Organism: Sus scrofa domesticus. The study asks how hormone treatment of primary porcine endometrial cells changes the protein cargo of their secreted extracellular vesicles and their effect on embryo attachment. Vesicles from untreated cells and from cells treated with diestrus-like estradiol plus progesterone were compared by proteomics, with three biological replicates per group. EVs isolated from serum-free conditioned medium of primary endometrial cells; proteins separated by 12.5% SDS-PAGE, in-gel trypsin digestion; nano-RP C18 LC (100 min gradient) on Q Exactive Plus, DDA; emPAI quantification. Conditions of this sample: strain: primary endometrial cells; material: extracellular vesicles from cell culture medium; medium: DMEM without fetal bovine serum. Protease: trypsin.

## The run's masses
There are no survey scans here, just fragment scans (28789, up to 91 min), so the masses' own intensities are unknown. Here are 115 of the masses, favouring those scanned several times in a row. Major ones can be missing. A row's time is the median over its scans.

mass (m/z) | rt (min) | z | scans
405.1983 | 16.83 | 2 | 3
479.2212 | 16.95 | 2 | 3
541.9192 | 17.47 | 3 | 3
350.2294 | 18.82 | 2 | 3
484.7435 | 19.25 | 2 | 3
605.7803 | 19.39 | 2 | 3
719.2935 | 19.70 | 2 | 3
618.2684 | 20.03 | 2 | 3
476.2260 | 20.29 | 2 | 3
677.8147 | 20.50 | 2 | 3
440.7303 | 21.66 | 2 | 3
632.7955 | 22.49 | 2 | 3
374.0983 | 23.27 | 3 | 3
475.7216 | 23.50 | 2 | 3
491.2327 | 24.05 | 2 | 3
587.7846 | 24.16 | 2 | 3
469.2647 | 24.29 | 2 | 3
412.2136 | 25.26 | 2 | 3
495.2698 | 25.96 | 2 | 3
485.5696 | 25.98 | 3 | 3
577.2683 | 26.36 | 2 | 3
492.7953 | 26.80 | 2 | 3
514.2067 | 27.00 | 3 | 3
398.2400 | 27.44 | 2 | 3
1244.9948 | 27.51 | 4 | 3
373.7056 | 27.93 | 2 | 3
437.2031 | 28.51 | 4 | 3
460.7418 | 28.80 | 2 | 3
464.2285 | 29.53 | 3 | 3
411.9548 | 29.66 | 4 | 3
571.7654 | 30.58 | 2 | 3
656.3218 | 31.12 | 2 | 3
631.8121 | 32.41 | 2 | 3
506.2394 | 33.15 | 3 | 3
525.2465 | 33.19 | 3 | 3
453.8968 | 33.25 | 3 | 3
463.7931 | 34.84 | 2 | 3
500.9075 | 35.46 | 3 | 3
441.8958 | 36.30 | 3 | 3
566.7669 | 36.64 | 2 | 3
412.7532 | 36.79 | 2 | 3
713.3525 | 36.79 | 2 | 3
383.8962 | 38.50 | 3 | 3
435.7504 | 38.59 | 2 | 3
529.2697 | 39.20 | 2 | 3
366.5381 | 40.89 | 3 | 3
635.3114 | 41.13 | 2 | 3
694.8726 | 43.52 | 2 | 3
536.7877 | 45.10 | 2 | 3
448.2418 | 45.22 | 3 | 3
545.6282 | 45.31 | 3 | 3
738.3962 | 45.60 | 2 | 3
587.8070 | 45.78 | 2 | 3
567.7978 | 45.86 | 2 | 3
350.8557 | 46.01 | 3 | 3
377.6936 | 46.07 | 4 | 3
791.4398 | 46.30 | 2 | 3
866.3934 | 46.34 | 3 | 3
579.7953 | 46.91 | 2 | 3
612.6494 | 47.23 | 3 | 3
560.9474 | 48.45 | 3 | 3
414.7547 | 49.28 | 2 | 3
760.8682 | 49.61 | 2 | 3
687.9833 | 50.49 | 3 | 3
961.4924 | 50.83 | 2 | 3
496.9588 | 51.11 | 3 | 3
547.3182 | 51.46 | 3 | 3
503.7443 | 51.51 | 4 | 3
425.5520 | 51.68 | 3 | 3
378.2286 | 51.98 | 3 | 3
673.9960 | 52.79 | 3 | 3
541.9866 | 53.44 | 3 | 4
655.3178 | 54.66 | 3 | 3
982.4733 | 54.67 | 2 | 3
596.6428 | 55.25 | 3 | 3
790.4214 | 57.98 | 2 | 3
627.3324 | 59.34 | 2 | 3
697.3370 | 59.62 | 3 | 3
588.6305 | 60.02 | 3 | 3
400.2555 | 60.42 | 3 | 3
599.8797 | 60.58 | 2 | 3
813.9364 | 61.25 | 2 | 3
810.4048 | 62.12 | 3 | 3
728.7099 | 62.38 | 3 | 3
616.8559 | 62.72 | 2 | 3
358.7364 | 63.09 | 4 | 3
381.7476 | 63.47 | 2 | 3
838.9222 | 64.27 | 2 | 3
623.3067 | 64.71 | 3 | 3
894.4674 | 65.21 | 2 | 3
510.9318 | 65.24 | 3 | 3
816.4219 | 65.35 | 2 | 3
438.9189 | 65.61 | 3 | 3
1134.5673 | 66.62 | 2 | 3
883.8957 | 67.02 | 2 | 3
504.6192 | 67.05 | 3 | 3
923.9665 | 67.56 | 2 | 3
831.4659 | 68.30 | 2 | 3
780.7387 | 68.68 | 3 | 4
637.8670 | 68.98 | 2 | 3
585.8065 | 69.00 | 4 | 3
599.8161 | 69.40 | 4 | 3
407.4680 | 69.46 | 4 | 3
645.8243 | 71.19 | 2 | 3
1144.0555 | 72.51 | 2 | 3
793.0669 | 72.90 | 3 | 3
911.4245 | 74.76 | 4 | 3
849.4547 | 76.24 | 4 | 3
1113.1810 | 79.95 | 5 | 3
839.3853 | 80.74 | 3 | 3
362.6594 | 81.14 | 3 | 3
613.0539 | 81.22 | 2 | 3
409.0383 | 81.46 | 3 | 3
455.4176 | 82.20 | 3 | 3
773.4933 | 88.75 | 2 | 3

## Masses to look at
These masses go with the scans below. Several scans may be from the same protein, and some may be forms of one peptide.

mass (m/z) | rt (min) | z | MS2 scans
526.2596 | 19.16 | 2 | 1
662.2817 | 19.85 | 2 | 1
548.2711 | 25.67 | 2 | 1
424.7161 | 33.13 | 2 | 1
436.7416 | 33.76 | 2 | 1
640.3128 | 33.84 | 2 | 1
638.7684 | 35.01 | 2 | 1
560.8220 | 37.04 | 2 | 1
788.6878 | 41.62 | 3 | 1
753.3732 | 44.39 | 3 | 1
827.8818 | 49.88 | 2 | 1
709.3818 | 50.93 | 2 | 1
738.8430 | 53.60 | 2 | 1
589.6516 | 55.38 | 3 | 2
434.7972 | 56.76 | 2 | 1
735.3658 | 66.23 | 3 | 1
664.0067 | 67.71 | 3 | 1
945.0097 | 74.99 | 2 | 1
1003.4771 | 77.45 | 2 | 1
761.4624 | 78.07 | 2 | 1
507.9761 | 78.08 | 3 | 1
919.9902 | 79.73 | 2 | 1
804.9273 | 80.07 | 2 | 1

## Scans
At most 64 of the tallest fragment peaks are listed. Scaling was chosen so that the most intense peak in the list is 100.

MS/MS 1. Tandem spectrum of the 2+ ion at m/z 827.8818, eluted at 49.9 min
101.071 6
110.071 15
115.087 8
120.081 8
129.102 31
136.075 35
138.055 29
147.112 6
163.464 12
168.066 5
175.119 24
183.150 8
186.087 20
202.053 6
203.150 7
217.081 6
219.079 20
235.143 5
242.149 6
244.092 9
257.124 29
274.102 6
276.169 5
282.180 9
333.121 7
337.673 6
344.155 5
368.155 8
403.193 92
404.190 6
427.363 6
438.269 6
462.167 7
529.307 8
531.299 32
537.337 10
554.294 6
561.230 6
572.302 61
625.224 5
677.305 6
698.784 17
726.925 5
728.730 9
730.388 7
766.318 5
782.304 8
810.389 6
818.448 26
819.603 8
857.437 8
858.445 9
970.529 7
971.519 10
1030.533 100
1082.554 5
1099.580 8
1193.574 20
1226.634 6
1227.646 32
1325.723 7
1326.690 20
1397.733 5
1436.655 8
Peak identities: 175.119 y(1); 818.448 y(7); 1030.533 y(9); 219.079 b(2); 333.121 b(3); 462.167 b(4); 625.224 b(5); 561.230 b(5)-CH4SO; 136.075 Imm-Y
Proposed sequence: AM[+15.9949]NEYPDSC[+71.0371]AVLVR [moderate]
Source protein: Methylthioribulose-1-phosphate dehydratase (APIP, A0A4X1SQW5), if the peptide is right
Apparently also in the isolation window: GQAAVQQLQAEGLSPR, 2+, precursor 826.94. Ions: 186.087 b(2); 257.124 b(3); 529.307 y(5); 970.529 y(9); 1325.723 y(12)

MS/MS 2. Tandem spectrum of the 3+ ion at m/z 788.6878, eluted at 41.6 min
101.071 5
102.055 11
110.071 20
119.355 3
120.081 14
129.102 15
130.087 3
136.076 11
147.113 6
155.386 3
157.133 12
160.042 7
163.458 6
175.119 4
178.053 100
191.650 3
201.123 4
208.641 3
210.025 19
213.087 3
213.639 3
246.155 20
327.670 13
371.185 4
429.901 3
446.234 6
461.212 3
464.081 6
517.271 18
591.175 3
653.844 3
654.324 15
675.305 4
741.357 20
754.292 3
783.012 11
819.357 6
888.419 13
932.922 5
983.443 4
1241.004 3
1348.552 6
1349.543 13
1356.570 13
Peak identities: 175.119 y(1); 246.155 y(2); 446.234 y(4); 517.271 y(5); 654.324 y(6); 327.670 y(6)++; 741.357 y(7); 371.185 y(7)++; 888.419 y(8); 932.922 y(16)++; 983.443 y(17)++; 213.087 b(2); 819.357 b(7); 1348.552 b(12); 783.012 precursor-NH3+++; 101.071 Imm-Q; 102.055 Imm-E; 110.071 Imm-H; 120.081 Imm-F; 136.076 Imm-Y
Proposed sequence: [-17.0265]-QTEGTYRPSSEEQFSHAAEAR [very strong]
Source protein: Crumbs cell polarity complex component 3 (CRB3, A0A8W4FB33)

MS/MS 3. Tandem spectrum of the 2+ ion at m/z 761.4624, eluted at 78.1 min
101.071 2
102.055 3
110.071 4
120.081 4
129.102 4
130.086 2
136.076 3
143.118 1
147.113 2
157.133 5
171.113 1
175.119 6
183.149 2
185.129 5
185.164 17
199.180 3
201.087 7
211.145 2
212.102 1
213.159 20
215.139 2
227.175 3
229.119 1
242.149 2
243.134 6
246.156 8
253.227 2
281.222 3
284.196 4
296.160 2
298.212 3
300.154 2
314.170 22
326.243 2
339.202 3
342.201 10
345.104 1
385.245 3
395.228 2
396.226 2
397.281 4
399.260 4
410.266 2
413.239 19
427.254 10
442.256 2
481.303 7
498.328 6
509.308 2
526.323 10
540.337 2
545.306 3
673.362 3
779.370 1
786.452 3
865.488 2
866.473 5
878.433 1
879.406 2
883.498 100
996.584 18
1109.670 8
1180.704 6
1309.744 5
Peak identities: 175.119 y(1); 246.156 y(2); 545.306 y(5); 673.362 y(6); 786.452 y(7); 883.498 y(8); 442.256 y(8)++; 996.584 y(9); 1109.670 y(10); 1180.704 y(11); 1309.744 y(12); 213.159 b(2); 342.201 b(3); 413.239 b(4); 526.323 b(5); 865.488 y(8)-H2O; 866.473 y(8)-NH3; 395.228 b(4)-H2O; 185.164 a(2); 385.245 a(4); 498.328 a(5); 143.118 internal-GL-CO; 157.133 internal-AL-CO; 171.113 internal-GL; 183.149 internal-IP-CO; 185.129 internal-AL; 199.180 internal-LI-CO; 201.087 internal-EA; 211.145 internal-IP; 215.139 internal-LE-CO; 227.175 internal-LI; 242.149 internal-LQ; 243.134 internal-LE; 296.160 internal-LEA-H2O; 298.212 internal-ALI; 300.154 internal-GLE; 314.170 internal-LEA; 339.202 internal-PLQ; 396.226 internal-PLQG; 427.254 internal-LEAL; 509.308 internal-PLQGL; 101.071 Imm-Q; 102.055 Imm-E
Proposed sequence: VLEALIPLQGLEAR [strong]
Source protein: Fatty acid synthase (A0A4X1U8L3)

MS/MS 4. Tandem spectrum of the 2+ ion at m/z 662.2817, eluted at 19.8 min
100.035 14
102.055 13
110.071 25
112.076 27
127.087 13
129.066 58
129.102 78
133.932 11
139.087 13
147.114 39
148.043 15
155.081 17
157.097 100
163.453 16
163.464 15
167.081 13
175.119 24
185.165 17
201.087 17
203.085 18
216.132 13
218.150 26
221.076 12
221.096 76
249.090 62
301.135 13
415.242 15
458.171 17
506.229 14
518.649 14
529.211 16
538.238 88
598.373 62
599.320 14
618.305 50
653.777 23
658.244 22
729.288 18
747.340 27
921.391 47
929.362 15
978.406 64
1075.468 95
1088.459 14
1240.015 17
Peak identities: 147.114 y(1); 218.150 y(2); 618.305 y(6); 747.340 y(7); 921.391 y(8); 978.406 y(9); 1075.468 y(10); 538.238 y(10)++; 249.090 b(2); 129.102 y(1)-H2O; 221.096 a(2); 653.777 precursor-NH3++; 127.087 internal-PG-CO; 155.081 internal-PG; 201.087 internal-EA; 458.171 internal-PGC[+71.0371]E; 658.244 internal-PGC[+71.0371]EAE; 102.055 Imm-E
Proposed sequence: M[+15.9949]TPGC[+71.0371]EAEAEAK [strong]
Source protein: Fatty acid synthase (A0A4X1U8L3)

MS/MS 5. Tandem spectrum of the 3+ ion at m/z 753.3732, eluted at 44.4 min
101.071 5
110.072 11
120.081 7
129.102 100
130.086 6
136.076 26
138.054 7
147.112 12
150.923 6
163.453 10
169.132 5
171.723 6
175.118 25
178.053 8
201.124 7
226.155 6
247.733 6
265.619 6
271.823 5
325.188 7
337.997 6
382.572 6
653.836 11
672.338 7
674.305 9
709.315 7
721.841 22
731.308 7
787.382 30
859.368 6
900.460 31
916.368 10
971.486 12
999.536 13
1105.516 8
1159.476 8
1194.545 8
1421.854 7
Peak identities: 147.112 y(1); 916.368 y(7); 1159.476 y(9); 674.305 b(7); 787.382 b(8); 900.460 b(9); 999.536 b(10); 129.102 y(1)-H2O; 130.086 y(1)-NH3; 1194.545 y(10)-CH4SO; 101.071 Imm-Q; 136.076 Imm-Y
Proposed sequence: KGGDQTSLLVVDKETDNM[+15.9949]YK via the M+1 peak [strong]
Source protein: Na(+)/H(+) exchange regulatory cofactor NHE-RF3 (PDZK1, A0A4X1SL02)

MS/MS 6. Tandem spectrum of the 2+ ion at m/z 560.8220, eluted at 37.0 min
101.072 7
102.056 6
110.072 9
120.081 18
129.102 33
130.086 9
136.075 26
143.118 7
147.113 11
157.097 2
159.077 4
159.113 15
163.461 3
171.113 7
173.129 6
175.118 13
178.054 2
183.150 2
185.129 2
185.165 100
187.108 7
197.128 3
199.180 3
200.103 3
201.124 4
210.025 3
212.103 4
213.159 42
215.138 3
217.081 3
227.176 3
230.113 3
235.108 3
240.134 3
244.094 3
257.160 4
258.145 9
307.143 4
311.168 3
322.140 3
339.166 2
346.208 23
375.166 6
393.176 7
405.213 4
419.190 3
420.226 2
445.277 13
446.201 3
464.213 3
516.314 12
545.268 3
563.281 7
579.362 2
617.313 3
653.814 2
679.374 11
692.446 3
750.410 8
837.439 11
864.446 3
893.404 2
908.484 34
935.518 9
Peak identities: 147.113 y(1); 346.208 y(3); 445.277 y(4); 516.314 y(5); 679.374 y(6); 750.410 y(7); 837.439 y(8); 908.484 y(9); 213.159 b(2); 129.102 y(1)-H2O; 130.086 y(1)-NH3; 257.160 y(2)-H2O; 258.145 y(2)-NH3; 185.165 a(2); 143.118 internal-VA-CO; 159.077 internal-AS; 171.113 internal-VA; 200.103 internal-AQ; 212.103 internal-ASA-H2O; 230.113 internal-ASA; 235.108 internal-AY; 322.140 internal-SAY; 393.176 internal-ASAY; 405.213 internal-AYAV; 101.072 Imm-Q; 136.075 Imm-Y
Proposed sequence: LVASAYAVAQK [very strong]
Source protein: 3'(2'),5'-bisphosphate nucleotidase 1 (BPNT1, A0A8D0PBH3)

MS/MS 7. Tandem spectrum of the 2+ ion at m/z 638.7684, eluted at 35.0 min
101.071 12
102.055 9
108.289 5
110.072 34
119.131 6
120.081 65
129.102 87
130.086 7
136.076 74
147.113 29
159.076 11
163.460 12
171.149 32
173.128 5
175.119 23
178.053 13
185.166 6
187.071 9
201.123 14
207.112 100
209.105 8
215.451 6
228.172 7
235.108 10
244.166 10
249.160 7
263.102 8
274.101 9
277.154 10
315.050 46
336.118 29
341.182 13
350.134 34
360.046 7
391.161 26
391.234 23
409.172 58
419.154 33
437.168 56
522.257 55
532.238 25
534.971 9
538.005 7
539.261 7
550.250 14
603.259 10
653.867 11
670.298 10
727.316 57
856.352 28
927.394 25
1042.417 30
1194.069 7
Peak identities: 175.119 y(1); 670.298 y(5); 727.316 y(6); 856.352 y(7); 927.394 y(8); 1042.417 y(9); 235.108 b(2); 350.134 b(3); 207.112 a(2); 102.055 Imm-E; 120.081 Imm-F; 136.076 Imm-Y
Proposed sequence: SFDAEGTGYC[+71.0371]R [strong]
Source protein: Fatty acid synthase (A0A4X1U8L3)

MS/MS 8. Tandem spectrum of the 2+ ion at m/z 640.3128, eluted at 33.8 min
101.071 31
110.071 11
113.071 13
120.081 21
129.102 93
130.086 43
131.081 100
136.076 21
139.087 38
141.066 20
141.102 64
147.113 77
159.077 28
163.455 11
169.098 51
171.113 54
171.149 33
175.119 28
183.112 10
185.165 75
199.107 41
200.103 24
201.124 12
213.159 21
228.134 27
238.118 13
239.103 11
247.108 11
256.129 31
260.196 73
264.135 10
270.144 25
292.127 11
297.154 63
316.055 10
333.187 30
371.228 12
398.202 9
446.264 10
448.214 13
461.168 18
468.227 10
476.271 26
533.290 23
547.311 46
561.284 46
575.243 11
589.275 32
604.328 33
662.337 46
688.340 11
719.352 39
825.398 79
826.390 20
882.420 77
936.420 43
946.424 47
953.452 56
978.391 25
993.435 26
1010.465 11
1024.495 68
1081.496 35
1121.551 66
Peak identities: 147.113 y(1); 561.284 y(5); 662.337 y(6); 825.398 y(7); 882.420 y(8); 953.452 y(9); 398.202 b(5); 129.102 y(1)-H2O; 130.086 y(1)-NH3; 936.420 y(9)-NH3; 468.227 y(9)-H2O++; 101.071 a(2); 238.118 internal-GTP-H2O; 256.129 internal-GTP; 270.144 internal-TPA; 292.127 internal-AGY; 136.076 Imm-Y
Proposed sequence: AGTPAGYTEDLGK [strong]
Source protein: 5-azacytidine-induced protein 2 (AZI2, A0A8D1BAE2)

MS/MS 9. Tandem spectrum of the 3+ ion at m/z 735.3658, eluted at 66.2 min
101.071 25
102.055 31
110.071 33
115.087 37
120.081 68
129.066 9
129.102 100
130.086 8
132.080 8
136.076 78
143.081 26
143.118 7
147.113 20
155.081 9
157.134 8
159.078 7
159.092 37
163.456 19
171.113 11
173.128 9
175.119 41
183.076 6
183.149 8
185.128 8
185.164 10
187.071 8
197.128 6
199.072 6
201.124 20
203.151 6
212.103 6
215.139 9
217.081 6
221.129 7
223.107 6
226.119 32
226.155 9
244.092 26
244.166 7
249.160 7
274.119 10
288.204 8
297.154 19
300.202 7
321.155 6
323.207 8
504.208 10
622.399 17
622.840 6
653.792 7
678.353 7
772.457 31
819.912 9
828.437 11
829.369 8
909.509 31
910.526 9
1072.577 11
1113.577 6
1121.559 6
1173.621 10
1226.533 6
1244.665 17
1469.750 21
Peak identities: 175.119 y(1); 288.204 y(2); 772.457 y(7); 909.509 y(8); 1072.577 y(9); 1173.621 y(10); 1244.665 y(11); 622.840 y(11)++; 828.437 y(14)++; 143.081 b(2); 678.353 y(12)-NH3++; 819.912 y(14)-NH3++; 115.087 a(2); 297.154 internal-PQA; 101.071 Imm-Q; 102.055 Imm-E; 110.071 Imm-H; 136.076 Imm-Y; 159.092 Imm-W
Proposed sequence: AAENYWPQATYHGNVTLLR [very strong]
Source protein: Fatty acid synthase (A0A4X1U8L3)

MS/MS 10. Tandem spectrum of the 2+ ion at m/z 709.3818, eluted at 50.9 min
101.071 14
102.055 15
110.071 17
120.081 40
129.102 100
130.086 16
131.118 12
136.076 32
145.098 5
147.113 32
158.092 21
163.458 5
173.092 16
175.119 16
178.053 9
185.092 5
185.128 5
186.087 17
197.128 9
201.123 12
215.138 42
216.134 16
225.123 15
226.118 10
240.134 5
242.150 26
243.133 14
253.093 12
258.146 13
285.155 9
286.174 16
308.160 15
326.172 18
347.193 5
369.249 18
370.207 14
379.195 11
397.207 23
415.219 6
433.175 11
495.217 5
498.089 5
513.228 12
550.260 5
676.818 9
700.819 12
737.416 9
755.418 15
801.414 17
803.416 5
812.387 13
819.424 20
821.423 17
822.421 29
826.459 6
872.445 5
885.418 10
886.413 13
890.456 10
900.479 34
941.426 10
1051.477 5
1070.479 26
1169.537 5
Peak identities: 147.113 y(1); 803.416 y(8); 900.479 y(9); 242.150 b(2); 370.207 b(3); 129.102 y(1)-H2O; 130.086 y(1)-NH3; 258.146 y(2)-NH3; 225.123 b(2)-NH3; 101.071 Imm-Q; 120.081 Imm-F
Proposed sequence: LQQFPGGSVDLQK via the M+1 peak [strong]
Source protein: Ethylmalonyl-CoA decarboxylase (ECHDC1, A0A4X1UC77)

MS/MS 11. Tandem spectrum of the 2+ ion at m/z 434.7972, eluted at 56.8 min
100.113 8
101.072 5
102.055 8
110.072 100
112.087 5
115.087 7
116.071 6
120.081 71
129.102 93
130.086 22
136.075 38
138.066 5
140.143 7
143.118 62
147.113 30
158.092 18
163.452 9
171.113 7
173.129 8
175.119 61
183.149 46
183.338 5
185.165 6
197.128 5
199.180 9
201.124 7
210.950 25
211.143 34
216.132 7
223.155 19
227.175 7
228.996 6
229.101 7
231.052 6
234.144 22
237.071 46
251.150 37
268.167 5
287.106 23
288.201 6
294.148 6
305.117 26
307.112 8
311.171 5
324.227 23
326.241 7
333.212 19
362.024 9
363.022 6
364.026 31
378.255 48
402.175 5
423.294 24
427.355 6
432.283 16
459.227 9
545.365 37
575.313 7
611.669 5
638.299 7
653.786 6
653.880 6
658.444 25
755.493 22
Peak identities: no assignments
Proposed sequence: not identified

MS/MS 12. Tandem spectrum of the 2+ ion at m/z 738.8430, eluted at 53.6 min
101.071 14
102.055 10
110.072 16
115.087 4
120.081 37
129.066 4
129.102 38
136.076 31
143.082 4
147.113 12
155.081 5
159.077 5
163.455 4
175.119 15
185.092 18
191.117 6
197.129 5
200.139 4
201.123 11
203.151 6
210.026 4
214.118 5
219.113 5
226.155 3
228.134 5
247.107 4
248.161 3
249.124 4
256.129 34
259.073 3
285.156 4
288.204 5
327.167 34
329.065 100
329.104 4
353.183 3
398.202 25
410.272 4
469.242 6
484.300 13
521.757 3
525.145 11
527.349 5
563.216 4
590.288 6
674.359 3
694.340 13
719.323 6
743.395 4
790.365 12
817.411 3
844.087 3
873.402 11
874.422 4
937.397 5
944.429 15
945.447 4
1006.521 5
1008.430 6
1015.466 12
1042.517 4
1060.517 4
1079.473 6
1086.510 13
Peak identities: 175.119 y(1); 590.288 y(5); 719.323 y(6); 790.365 y(7); 937.397 y(8); 1008.430 y(9); 1079.473 y(10); 185.092 b(2); 256.129 b(3); 327.167 b(4); 398.202 b(5); 469.242 b(6); 1015.466 b(11); 873.402 y(8)-CH4SO; 1086.510 y(11)-CH4SO; 228.134 a(3); 214.118 internal-AAA; 285.156 internal-AAAA; 101.071 Imm-Q; 102.055 Imm-E
Proposed sequence: [+42.0106]-AAAAAAAM[+15.9949]AEQESAR [very strong]
Source protein: Guided entry of tail-anchored proteins factor 4 (GET4, A0A5G2QEV8)

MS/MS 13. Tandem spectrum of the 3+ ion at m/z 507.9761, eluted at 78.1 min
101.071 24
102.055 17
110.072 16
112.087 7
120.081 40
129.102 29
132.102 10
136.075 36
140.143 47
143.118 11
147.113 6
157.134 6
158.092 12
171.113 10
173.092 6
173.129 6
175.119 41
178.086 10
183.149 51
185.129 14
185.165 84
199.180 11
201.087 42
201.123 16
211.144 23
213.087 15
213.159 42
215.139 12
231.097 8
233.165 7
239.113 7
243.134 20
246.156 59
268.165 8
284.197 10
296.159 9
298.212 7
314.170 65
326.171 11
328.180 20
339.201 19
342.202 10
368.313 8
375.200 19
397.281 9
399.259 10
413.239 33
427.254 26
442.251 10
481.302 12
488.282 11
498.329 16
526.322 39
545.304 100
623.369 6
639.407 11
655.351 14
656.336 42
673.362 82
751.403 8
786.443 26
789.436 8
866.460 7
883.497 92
Same neutral mass as scan 3, in a different charge state and at about the same time. The peaks in common include that scan's b(5), y(1), y(2), y(5), y(6), y(7), y(8) and y(8)++.
Peak identities: 175.119 y(1); 246.156 y(2); 375.200 y(3); 488.282 y(4); 545.304 y(5); 673.362 y(6); 786.443 y(7); 883.497 y(8); 442.251 y(8)++; 213.159 b(2); 342.202 b(3); 413.239 b(4); 526.322 b(5); 639.407 b(6); 158.092 y(1)-NH3; 655.351 y(6)-H2O; 656.336 y(6)-NH3; 328.180 y(6)-H2O++; 185.165 a(2); 498.329 a(5); 143.118 internal-GL-CO; 157.134 internal-AL-CO; 171.113 internal-GL; 173.092 internal-EA-CO; 183.149 internal-IP-CO; 185.129 internal-AL; 201.087 internal-EA; 211.144 internal-IP; 215.139 internal-LE-CO; 243.134 internal-LE; 296.159 internal-LEA-H2O; 298.212 internal-ALI; 314.170 internal-LEA; 339.201 internal-PLQ; 427.254 internal-LEAL; 101.071 Imm-Q; 102.055 Imm-E; 112.087 Imm-R-NH3
Proposed sequence: VLEALIPLQGLEAR [strong]
Source protein: Fatty acid synthase (A0A4X1U8L3)

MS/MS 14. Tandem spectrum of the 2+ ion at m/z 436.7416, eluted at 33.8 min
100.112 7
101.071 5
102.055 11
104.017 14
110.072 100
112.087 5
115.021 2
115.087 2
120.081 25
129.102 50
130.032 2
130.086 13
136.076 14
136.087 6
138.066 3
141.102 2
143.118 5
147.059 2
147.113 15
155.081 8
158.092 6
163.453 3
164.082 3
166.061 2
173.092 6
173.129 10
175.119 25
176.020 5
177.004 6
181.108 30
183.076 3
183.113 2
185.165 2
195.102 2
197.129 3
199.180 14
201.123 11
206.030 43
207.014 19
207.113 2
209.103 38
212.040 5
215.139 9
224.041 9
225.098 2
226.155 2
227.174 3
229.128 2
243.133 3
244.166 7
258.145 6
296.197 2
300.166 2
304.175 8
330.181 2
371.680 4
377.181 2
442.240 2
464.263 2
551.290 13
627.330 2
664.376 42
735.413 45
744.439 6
Peak identities: 175.119 y(1); 464.263 y(4); 551.290 y(5); 664.376 y(6); 735.413 y(7); 209.103 b(2); 627.330 b(6); 158.092 y(1)-NH3; 229.128 y(2)-NH3; 300.166 y(3)-NH3; 304.175 b(3)-H2O; 181.108 a(2); 173.129 internal-LS-CO; 183.113 internal-LS-H2O; 201.123 internal-LS; 377.181 internal-SFAA; 110.072 Imm-H; 112.087 Imm-R-NH3; 120.081 Imm-F
Proposed sequence: HALSFAAR [very strong]
Source protein: Fatty acid synthase (A0A4X1U8L3)

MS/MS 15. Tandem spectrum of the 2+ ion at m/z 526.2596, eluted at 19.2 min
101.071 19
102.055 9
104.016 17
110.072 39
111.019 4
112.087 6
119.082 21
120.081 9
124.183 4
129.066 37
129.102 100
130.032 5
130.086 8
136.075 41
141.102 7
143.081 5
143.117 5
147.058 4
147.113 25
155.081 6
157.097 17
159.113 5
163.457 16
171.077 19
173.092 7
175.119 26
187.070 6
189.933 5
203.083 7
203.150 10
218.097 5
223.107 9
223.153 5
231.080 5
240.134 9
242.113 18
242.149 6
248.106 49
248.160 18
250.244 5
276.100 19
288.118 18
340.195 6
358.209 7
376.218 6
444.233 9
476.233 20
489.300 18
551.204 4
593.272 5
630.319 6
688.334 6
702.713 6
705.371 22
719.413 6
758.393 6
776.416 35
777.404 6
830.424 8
Peak identities: 147.113 y(1); 248.160 y(2); 376.218 y(3); 489.300 y(4); 705.371 y(6); 776.416 y(7); 276.100 b(2); 129.102 y(1)-H2O; 130.086 y(1)-NH3; 358.209 y(3)-H2O; 758.393 y(7)-H2O; 248.106 a(2); 288.118 internal-ATD; 101.071 Imm-Q
Proposed sequence: TC[+71.0371]ATDLQTK [strong]
Source protein: 3'(2'),5'-bisphosphate nucleotidase 1 (BPNT1, A0A8D0PBH3)

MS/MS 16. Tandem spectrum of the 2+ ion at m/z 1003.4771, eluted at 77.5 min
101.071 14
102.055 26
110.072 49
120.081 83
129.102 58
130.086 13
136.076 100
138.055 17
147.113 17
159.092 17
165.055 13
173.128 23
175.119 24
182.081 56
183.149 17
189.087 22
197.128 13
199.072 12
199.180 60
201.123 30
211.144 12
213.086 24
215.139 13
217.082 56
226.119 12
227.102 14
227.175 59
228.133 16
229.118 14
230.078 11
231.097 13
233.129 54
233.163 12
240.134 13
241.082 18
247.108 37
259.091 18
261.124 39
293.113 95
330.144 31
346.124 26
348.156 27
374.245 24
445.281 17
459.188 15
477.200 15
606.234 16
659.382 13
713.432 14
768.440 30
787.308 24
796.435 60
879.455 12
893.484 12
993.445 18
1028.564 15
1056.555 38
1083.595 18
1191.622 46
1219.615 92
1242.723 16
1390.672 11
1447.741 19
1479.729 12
Peak identities: 182.081 y(1); 787.308 y(6); 227.175 b(2); 374.245 b(3); 445.281 b(4); 659.382 b(6); 796.435 b(7); 893.484 b(8); 1056.555 b(9); 1219.615 b(10); 1479.729 b(12); 293.113 y(2)-H2O; 199.180 a(2); 768.440 a(7); 1191.622 a(10); 189.087 internal-SE-CO; 199.072 internal-SE-H2O; 217.082 internal-SE; 231.097 internal-EE-CO; 233.129 internal-PY-CO; 241.082 internal-EE-H2O; 259.091 internal-EE; 261.124 internal-PY; 330.144 internal-PYS-H2O; 346.124 internal-SEE; 348.156 internal-PYS; 477.200 internal-PYSE; 102.055 Imm-E; 110.072 Imm-H; 120.081 Imm-F; 136.076 Imm-Y
Proposed sequence: LLFAVDHPYYPYSEEY [strong]
Source protein: Aldo-keto reductase (AKR1C8, Q2TJA5)

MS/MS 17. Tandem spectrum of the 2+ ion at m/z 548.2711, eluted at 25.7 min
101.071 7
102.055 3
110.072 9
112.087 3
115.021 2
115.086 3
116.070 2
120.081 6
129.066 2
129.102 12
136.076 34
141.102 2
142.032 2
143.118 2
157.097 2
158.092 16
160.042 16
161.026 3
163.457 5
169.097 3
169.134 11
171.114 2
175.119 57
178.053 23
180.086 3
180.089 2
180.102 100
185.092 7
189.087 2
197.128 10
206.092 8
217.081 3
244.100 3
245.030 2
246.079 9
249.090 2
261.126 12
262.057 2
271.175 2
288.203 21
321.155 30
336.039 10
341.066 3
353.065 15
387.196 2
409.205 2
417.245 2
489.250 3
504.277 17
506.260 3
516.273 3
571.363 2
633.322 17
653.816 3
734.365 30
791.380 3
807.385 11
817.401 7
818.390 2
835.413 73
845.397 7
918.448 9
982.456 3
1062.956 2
Peak identities: 175.119 y(1); 288.203 y(2); 417.245 y(3); 504.277 y(4); 633.322 y(5); 734.365 y(6); 835.413 y(7); 982.456 y(8); 261.126 b(2); 158.092 y(1)-NH3; 271.175 y(2)-NH3; 817.401 y(7)-H2O; 818.390 y(7)-NH3; 409.205 y(7)-H2O++; 918.448 y(8)-CH4SO; 197.128 b(2)-CH4SO; 516.273 precursor-CH4SO++; 102.055 Imm-E; 112.087 Imm-R-NH3
Proposed sequence: LM[+15.9949]TTESEIR [very strong]
Source protein: Ethylmalonyl-CoA decarboxylase (ECHDC1, A0A4X1UC77)

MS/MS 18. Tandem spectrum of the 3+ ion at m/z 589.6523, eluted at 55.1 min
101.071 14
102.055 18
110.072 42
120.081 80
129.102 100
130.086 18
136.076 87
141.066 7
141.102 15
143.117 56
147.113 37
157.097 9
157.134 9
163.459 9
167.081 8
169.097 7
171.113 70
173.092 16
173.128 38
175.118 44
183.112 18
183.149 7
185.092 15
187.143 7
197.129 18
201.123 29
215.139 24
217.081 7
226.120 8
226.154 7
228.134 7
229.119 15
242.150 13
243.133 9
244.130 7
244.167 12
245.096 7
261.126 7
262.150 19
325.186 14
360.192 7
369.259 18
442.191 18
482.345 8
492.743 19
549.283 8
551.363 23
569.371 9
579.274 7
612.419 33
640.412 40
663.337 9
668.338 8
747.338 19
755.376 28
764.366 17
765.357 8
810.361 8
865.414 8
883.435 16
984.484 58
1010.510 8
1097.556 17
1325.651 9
Peak identities: 175.118 y(1); 668.338 y(6); 755.376 y(7); 883.435 y(8); 984.484 y(9); 492.743 y(9)++; 1097.556 y(10); 549.283 y(10)++; 663.337 y(12)++; 171.113 b(2); 242.150 b(3); 865.414 y(8)-H2O; 325.186 b(4)-H2O; 143.117 a(2); 226.120 internal-AAT-H2O; 244.130 internal-AAT; 101.071 Imm-Q; 110.072 Imm-H
Proposed sequence: VAATVDLITQSHAGLDR [very strong]
Source protein: Fatty acid synthase (A0A4X1U8L3)

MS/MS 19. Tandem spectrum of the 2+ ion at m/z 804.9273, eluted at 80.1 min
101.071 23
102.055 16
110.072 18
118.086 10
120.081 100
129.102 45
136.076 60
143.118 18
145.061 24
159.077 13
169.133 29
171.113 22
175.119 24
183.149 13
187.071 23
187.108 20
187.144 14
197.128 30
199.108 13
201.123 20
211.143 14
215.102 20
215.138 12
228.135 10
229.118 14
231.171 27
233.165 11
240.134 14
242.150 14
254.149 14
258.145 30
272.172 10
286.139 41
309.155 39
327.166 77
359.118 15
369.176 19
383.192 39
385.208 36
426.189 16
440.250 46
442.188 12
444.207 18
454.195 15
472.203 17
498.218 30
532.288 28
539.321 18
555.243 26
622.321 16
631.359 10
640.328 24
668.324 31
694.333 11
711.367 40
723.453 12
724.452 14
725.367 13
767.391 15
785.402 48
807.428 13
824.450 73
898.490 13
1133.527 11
Peak identities: 118.086 y(1); 231.171 y(2); 785.402 y(8); 898.490 y(9); 385.208 b(4); 711.367 b(7); 824.450 b(8); 767.391 y(8)-H2O; 694.333 b(7)-NH3; 807.428 b(8)-NH3; 129.102 a(2); 254.149 internal-PVG; 286.139 internal-GLD; 309.155 internal-PTQ-H2O; 327.166 internal-PTQ; 359.118 internal-GEN[+0.9840]G; 383.192 internal-GLDP; 440.250 internal-PTQL; 498.218 internal-PVGEN[+0.9840]; 555.243 internal-PVGEN[+0.9840]G; 101.071 Imm-Q; 102.055 Imm-E
Proposed sequence: VGLDPTQLPVGEN[+0.9840]GIV [strong]
Source protein: Methylthioribulose-1-phosphate dehydratase (APIP, A0A4X1SQW5)

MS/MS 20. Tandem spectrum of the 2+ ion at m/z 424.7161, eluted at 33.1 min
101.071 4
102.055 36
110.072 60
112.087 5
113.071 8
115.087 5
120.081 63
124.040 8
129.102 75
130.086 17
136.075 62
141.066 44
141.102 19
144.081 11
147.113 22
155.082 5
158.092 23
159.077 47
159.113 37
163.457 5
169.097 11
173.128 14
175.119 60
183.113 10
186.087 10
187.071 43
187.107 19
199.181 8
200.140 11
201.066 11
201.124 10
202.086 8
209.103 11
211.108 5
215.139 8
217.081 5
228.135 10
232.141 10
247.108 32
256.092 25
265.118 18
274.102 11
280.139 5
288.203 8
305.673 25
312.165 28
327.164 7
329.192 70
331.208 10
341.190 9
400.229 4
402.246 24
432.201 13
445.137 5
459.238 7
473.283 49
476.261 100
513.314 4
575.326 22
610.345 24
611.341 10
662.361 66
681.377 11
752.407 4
Peak identities: 175.119 y(1); 232.141 y(2); 329.192 y(3); 476.261 y(4); 575.326 y(5); 662.361 y(6); 187.071 b(2); 274.102 b(3); 158.092 y(1)-NH3; 312.165 y(3)-NH3; 459.238 y(4)-NH3; 256.092 b(3)-H2O; 159.077 a(2); 155.082 internal-PG; 159.113 internal-SV-CO; 169.097 internal-SV-H2O; 187.107 internal-SV; 217.081 internal-ES; 102.055 Imm-E; 112.087 Imm-R-NH3; 120.081 Imm-F
Proposed sequence: GESVFPGR [very strong]
Source protein: EPCAM/Trop-2 C-terminal domain-containing protein (A0A4X1STQ2)
Apparently also in the isolation window: EYLNAAHAAGVR, 3+, precursor 424.55. Ions: 331.208 y(3); 402.246 y(4); 473.283 y(5); 610.345 y(6); 681.377 y(7)

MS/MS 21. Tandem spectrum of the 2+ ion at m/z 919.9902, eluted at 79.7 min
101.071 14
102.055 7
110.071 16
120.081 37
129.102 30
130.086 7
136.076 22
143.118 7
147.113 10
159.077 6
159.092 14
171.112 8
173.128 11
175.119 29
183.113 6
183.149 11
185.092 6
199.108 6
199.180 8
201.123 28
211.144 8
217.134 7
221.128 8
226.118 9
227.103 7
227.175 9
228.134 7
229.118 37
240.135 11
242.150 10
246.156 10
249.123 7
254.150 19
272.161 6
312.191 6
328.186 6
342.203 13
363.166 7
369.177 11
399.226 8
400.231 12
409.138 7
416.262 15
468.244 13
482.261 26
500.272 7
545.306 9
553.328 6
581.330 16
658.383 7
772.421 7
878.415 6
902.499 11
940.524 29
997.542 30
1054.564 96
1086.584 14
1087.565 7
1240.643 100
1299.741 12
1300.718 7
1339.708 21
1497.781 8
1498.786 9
Peak identities: 175.119 y(1); 246.156 y(2); 416.262 y(4); 545.306 y(5); 658.383 y(6); 772.421 y(7); 940.524 y(9); 997.542 y(10); 1054.564 y(11); 1240.643 y(12); 1339.708 y(13); 1497.781 y(15); 229.118 b(2); 342.203 b(3); 399.226 b(4); 500.272 b(5); 482.261 b(5)-H2O; 581.330 b(6)-H2O; 201.123 a(2); 143.118 internal-LG-CO; 159.077 internal-GT; 171.112 internal-LG; 199.180 internal-LL-CO; 226.118 internal-GPA; 227.175 internal-LL; 228.134 internal-NL; 242.150 internal-AVA; 254.150 internal-LGT-H2O; 272.161 internal-LGT; 102.055 Imm-E; 159.092 Imm-W; 1498.786 y(15) isotope
Proposed sequence: DLLGTVWGGPANLEAVAR [very strong]
Source protein: Ethylmalonyl-CoA decarboxylase (ECHDC1, A0A4X1UC77)

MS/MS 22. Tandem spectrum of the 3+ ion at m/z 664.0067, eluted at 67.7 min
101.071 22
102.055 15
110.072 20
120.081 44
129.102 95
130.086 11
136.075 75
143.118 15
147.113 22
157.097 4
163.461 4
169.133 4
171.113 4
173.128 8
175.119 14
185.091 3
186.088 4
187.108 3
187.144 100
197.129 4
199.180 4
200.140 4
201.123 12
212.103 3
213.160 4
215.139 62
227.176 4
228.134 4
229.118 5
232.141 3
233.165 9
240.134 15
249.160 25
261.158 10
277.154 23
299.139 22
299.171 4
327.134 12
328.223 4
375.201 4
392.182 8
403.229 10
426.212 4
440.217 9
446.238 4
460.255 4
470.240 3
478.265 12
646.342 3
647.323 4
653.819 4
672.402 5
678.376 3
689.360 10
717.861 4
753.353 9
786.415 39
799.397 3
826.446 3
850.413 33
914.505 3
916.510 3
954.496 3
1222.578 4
Peak identities: 147.113 y(1); 753.353 y(6); 850.413 y(7); 1222.578 y(10); 215.139 b(2); 328.223 b(3); 129.102 y(1)-H2O; 130.086 y(1)-NH3; 689.360 y(6)-CH4SO; 786.415 y(7)-CH4SO; 914.505 y(8)-CH4SO; 197.129 b(2)-H2O; 187.144 a(2); 199.180 internal-LI-CO; 201.123 internal-LD-CO; 227.176 internal-LI; 229.118 internal-LD; 249.160 internal-IY-CO; 277.154 internal-IY; 299.139 internal-YY-CO; 327.134 internal-YY; 392.182 internal-YLD; 440.217 internal-IYY; 470.240 internal-PPQF; 101.071 Imm-Q; 102.055 Imm-E; 120.081 Imm-F; 136.075 Imm-Y
Proposed sequence: TLIYYLDEKPPQFSM[+15.9949]K via the M+1 peak [moderate]
Source protein: EPCAM/Trop-2 C-terminal domain-containing protein (A0A4X1STQ2), if the peptide is right

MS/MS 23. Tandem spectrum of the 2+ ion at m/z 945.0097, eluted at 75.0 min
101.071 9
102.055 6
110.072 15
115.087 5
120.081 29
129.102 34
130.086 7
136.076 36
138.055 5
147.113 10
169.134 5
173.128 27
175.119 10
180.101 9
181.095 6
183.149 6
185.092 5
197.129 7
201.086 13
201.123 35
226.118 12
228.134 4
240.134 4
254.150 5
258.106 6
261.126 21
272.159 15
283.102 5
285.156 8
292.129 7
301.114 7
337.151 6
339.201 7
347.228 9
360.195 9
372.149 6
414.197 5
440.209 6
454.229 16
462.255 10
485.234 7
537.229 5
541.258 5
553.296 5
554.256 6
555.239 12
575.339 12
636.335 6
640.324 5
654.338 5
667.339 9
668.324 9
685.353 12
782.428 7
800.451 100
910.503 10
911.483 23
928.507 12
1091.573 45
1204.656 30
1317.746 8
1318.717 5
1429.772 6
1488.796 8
Peak identities: 147.113 y(1); 347.228 y(3); 462.255 y(4); 575.339 y(5); 800.451 y(7); 928.507 y(8); 1091.573 y(9); 1204.656 y(10); 1317.746 y(11); 1488.796 y(13); 201.123 b(2); 272.159 b(3); 685.353 b(7); 129.102 y(1)-H2O; 130.086 y(1)-NH3; 910.503 y(8)-H2O; 911.483 y(8)-NH3; 254.150 b(3)-H2O; 440.209 b(5)-H2O; 554.256 b(6)-H2O; 555.239 b(6)-NH3; 667.339 b(7)-H2O; 668.324 b(7)-NH3; 173.128 a(2); 201.086 internal-AE; 226.118 internal-QP; 228.134 internal-NL; 258.106 internal-AEG; 283.102 internal-EGN-H2O; 285.156 internal-GNL; 292.129 internal-YQ; 301.114 internal-EGN; 339.201 internal-PQL; 372.149 internal-AEGN; 414.197 internal-EGNL; 454.229 internal-PQLD; 541.258 internal-PQLDS; 101.071 Imm-Q; 102.055 Imm-E; 136.076 Imm-Y
Proposed sequence: SLAEGNLLYQPQLDSLK [very strong]
Source protein: VPS37B subunit of ESCRT-I (A0A8D1PMR1)

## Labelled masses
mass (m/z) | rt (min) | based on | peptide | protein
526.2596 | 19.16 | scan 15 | TC[+71.0371]ATDLQTK | BPNT1
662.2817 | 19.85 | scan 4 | M[+15.9949]TPGC[+71.0371]EAEAEAK | Fatty acid synthase (A0A4X1U8L3)
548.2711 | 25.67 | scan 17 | LM[+15.9949]TTESEIR | ECHDC1
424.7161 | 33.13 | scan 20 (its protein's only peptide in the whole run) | GESVFPGR | EPCAM/Trop-2 C-terminal domain-containing protein (A0A4X1STQ2) (rests on one peptide)
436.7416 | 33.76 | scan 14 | HALSFAAR | Fatty acid synthase (A0A4X1U8L3)
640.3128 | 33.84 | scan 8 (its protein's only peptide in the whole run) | AGTPAGYTEDLGK | AZI2 (rests on one peptide)
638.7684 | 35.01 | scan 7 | SFDAEGTGYC[+71.0371]R | Fatty acid synthase (A0A4X1U8L3)
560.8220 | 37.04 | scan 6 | LVASAYAVAQK | BPNT1
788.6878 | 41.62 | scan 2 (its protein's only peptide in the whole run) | [-17.0265]-QTEGTYRPSSEEQFSHAAEAR | CRB3 (rests on one peptide)
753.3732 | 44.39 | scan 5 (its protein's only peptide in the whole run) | KGGDQTSLLVVDKETDNM[+15.9949]YK via the M+1 peak | PDZK1 (rests on one peptide)
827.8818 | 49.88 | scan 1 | AM[+15.9949]NEYPDSC[+71.0371]AVLVR (uncertain) | APIP, if the peptide is right
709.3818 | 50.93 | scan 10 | LQQFPGGSVDLQK via the M+1 peak | ECHDC1
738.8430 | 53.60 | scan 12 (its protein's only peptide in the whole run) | [+42.0106]-AAAAAAAM[+15.9949]AEQESAR | GET4 (rests on one peptide)
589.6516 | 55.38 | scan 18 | VAATVDLITQSHAGLDR | Fatty acid synthase (A0A4X1U8L3)
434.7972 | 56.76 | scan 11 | unlabelled | -
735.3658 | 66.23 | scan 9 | AAENYWPQATYHGNVTLLR | Fatty acid synthase (A0A4X1U8L3)
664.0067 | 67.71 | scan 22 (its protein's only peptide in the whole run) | TLIYYLDEKPPQFSM[+15.9949]K via the M+1 peak (uncertain) | EPCAM/Trop-2 C-terminal domain-containing protein (A0A4X1STQ2), if the peptide is right (rests on one peptide)
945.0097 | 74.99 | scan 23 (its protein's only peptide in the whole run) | SLAEGNLLYQPQLDSLK | VPS37B subunit of ESCRT-I (A0A8D1PMR1) (rests on one peptide)
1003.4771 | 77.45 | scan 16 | LLFAVDHPYYPYSEEY | AKR1C8
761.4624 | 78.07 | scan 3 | VLEALIPLQGLEAR | Fatty acid synthase (A0A4X1U8L3)
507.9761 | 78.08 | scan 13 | VLEALIPLQGLEAR | Fatty acid synthase (A0A4X1U8L3)
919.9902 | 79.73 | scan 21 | DLLGTVWGGPANLEAVAR | ECHDC1
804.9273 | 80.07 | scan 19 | VGLDPTQLPVGEN[+0.9840]GIV | APIP

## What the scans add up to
- Scans 3, 4, 7, 9, 13, 14 and 18: 6 peptides of Fatty acid synthase (A0A4X1U8L3). These scans cover residues 214-224, 2384-2395, 2412-2450 and 2458-2476 of its 2540 residues.
- Scans 6 and 15: 2 peptides of 3'(2'),5'-bisphosphate nucleotidase 1 (BPNT1, A0A8D0PBH3). These scans cover residues 42-52 and 72-80 of its 354 residues.
- Scans 10, 17 and 21: 3 peptides of Ethylmalonyl-CoA decarboxylase (ECHDC1, A0A4X1UC77). These scans cover residues 46-58, 172-180 and 283-300 of its 306 residues.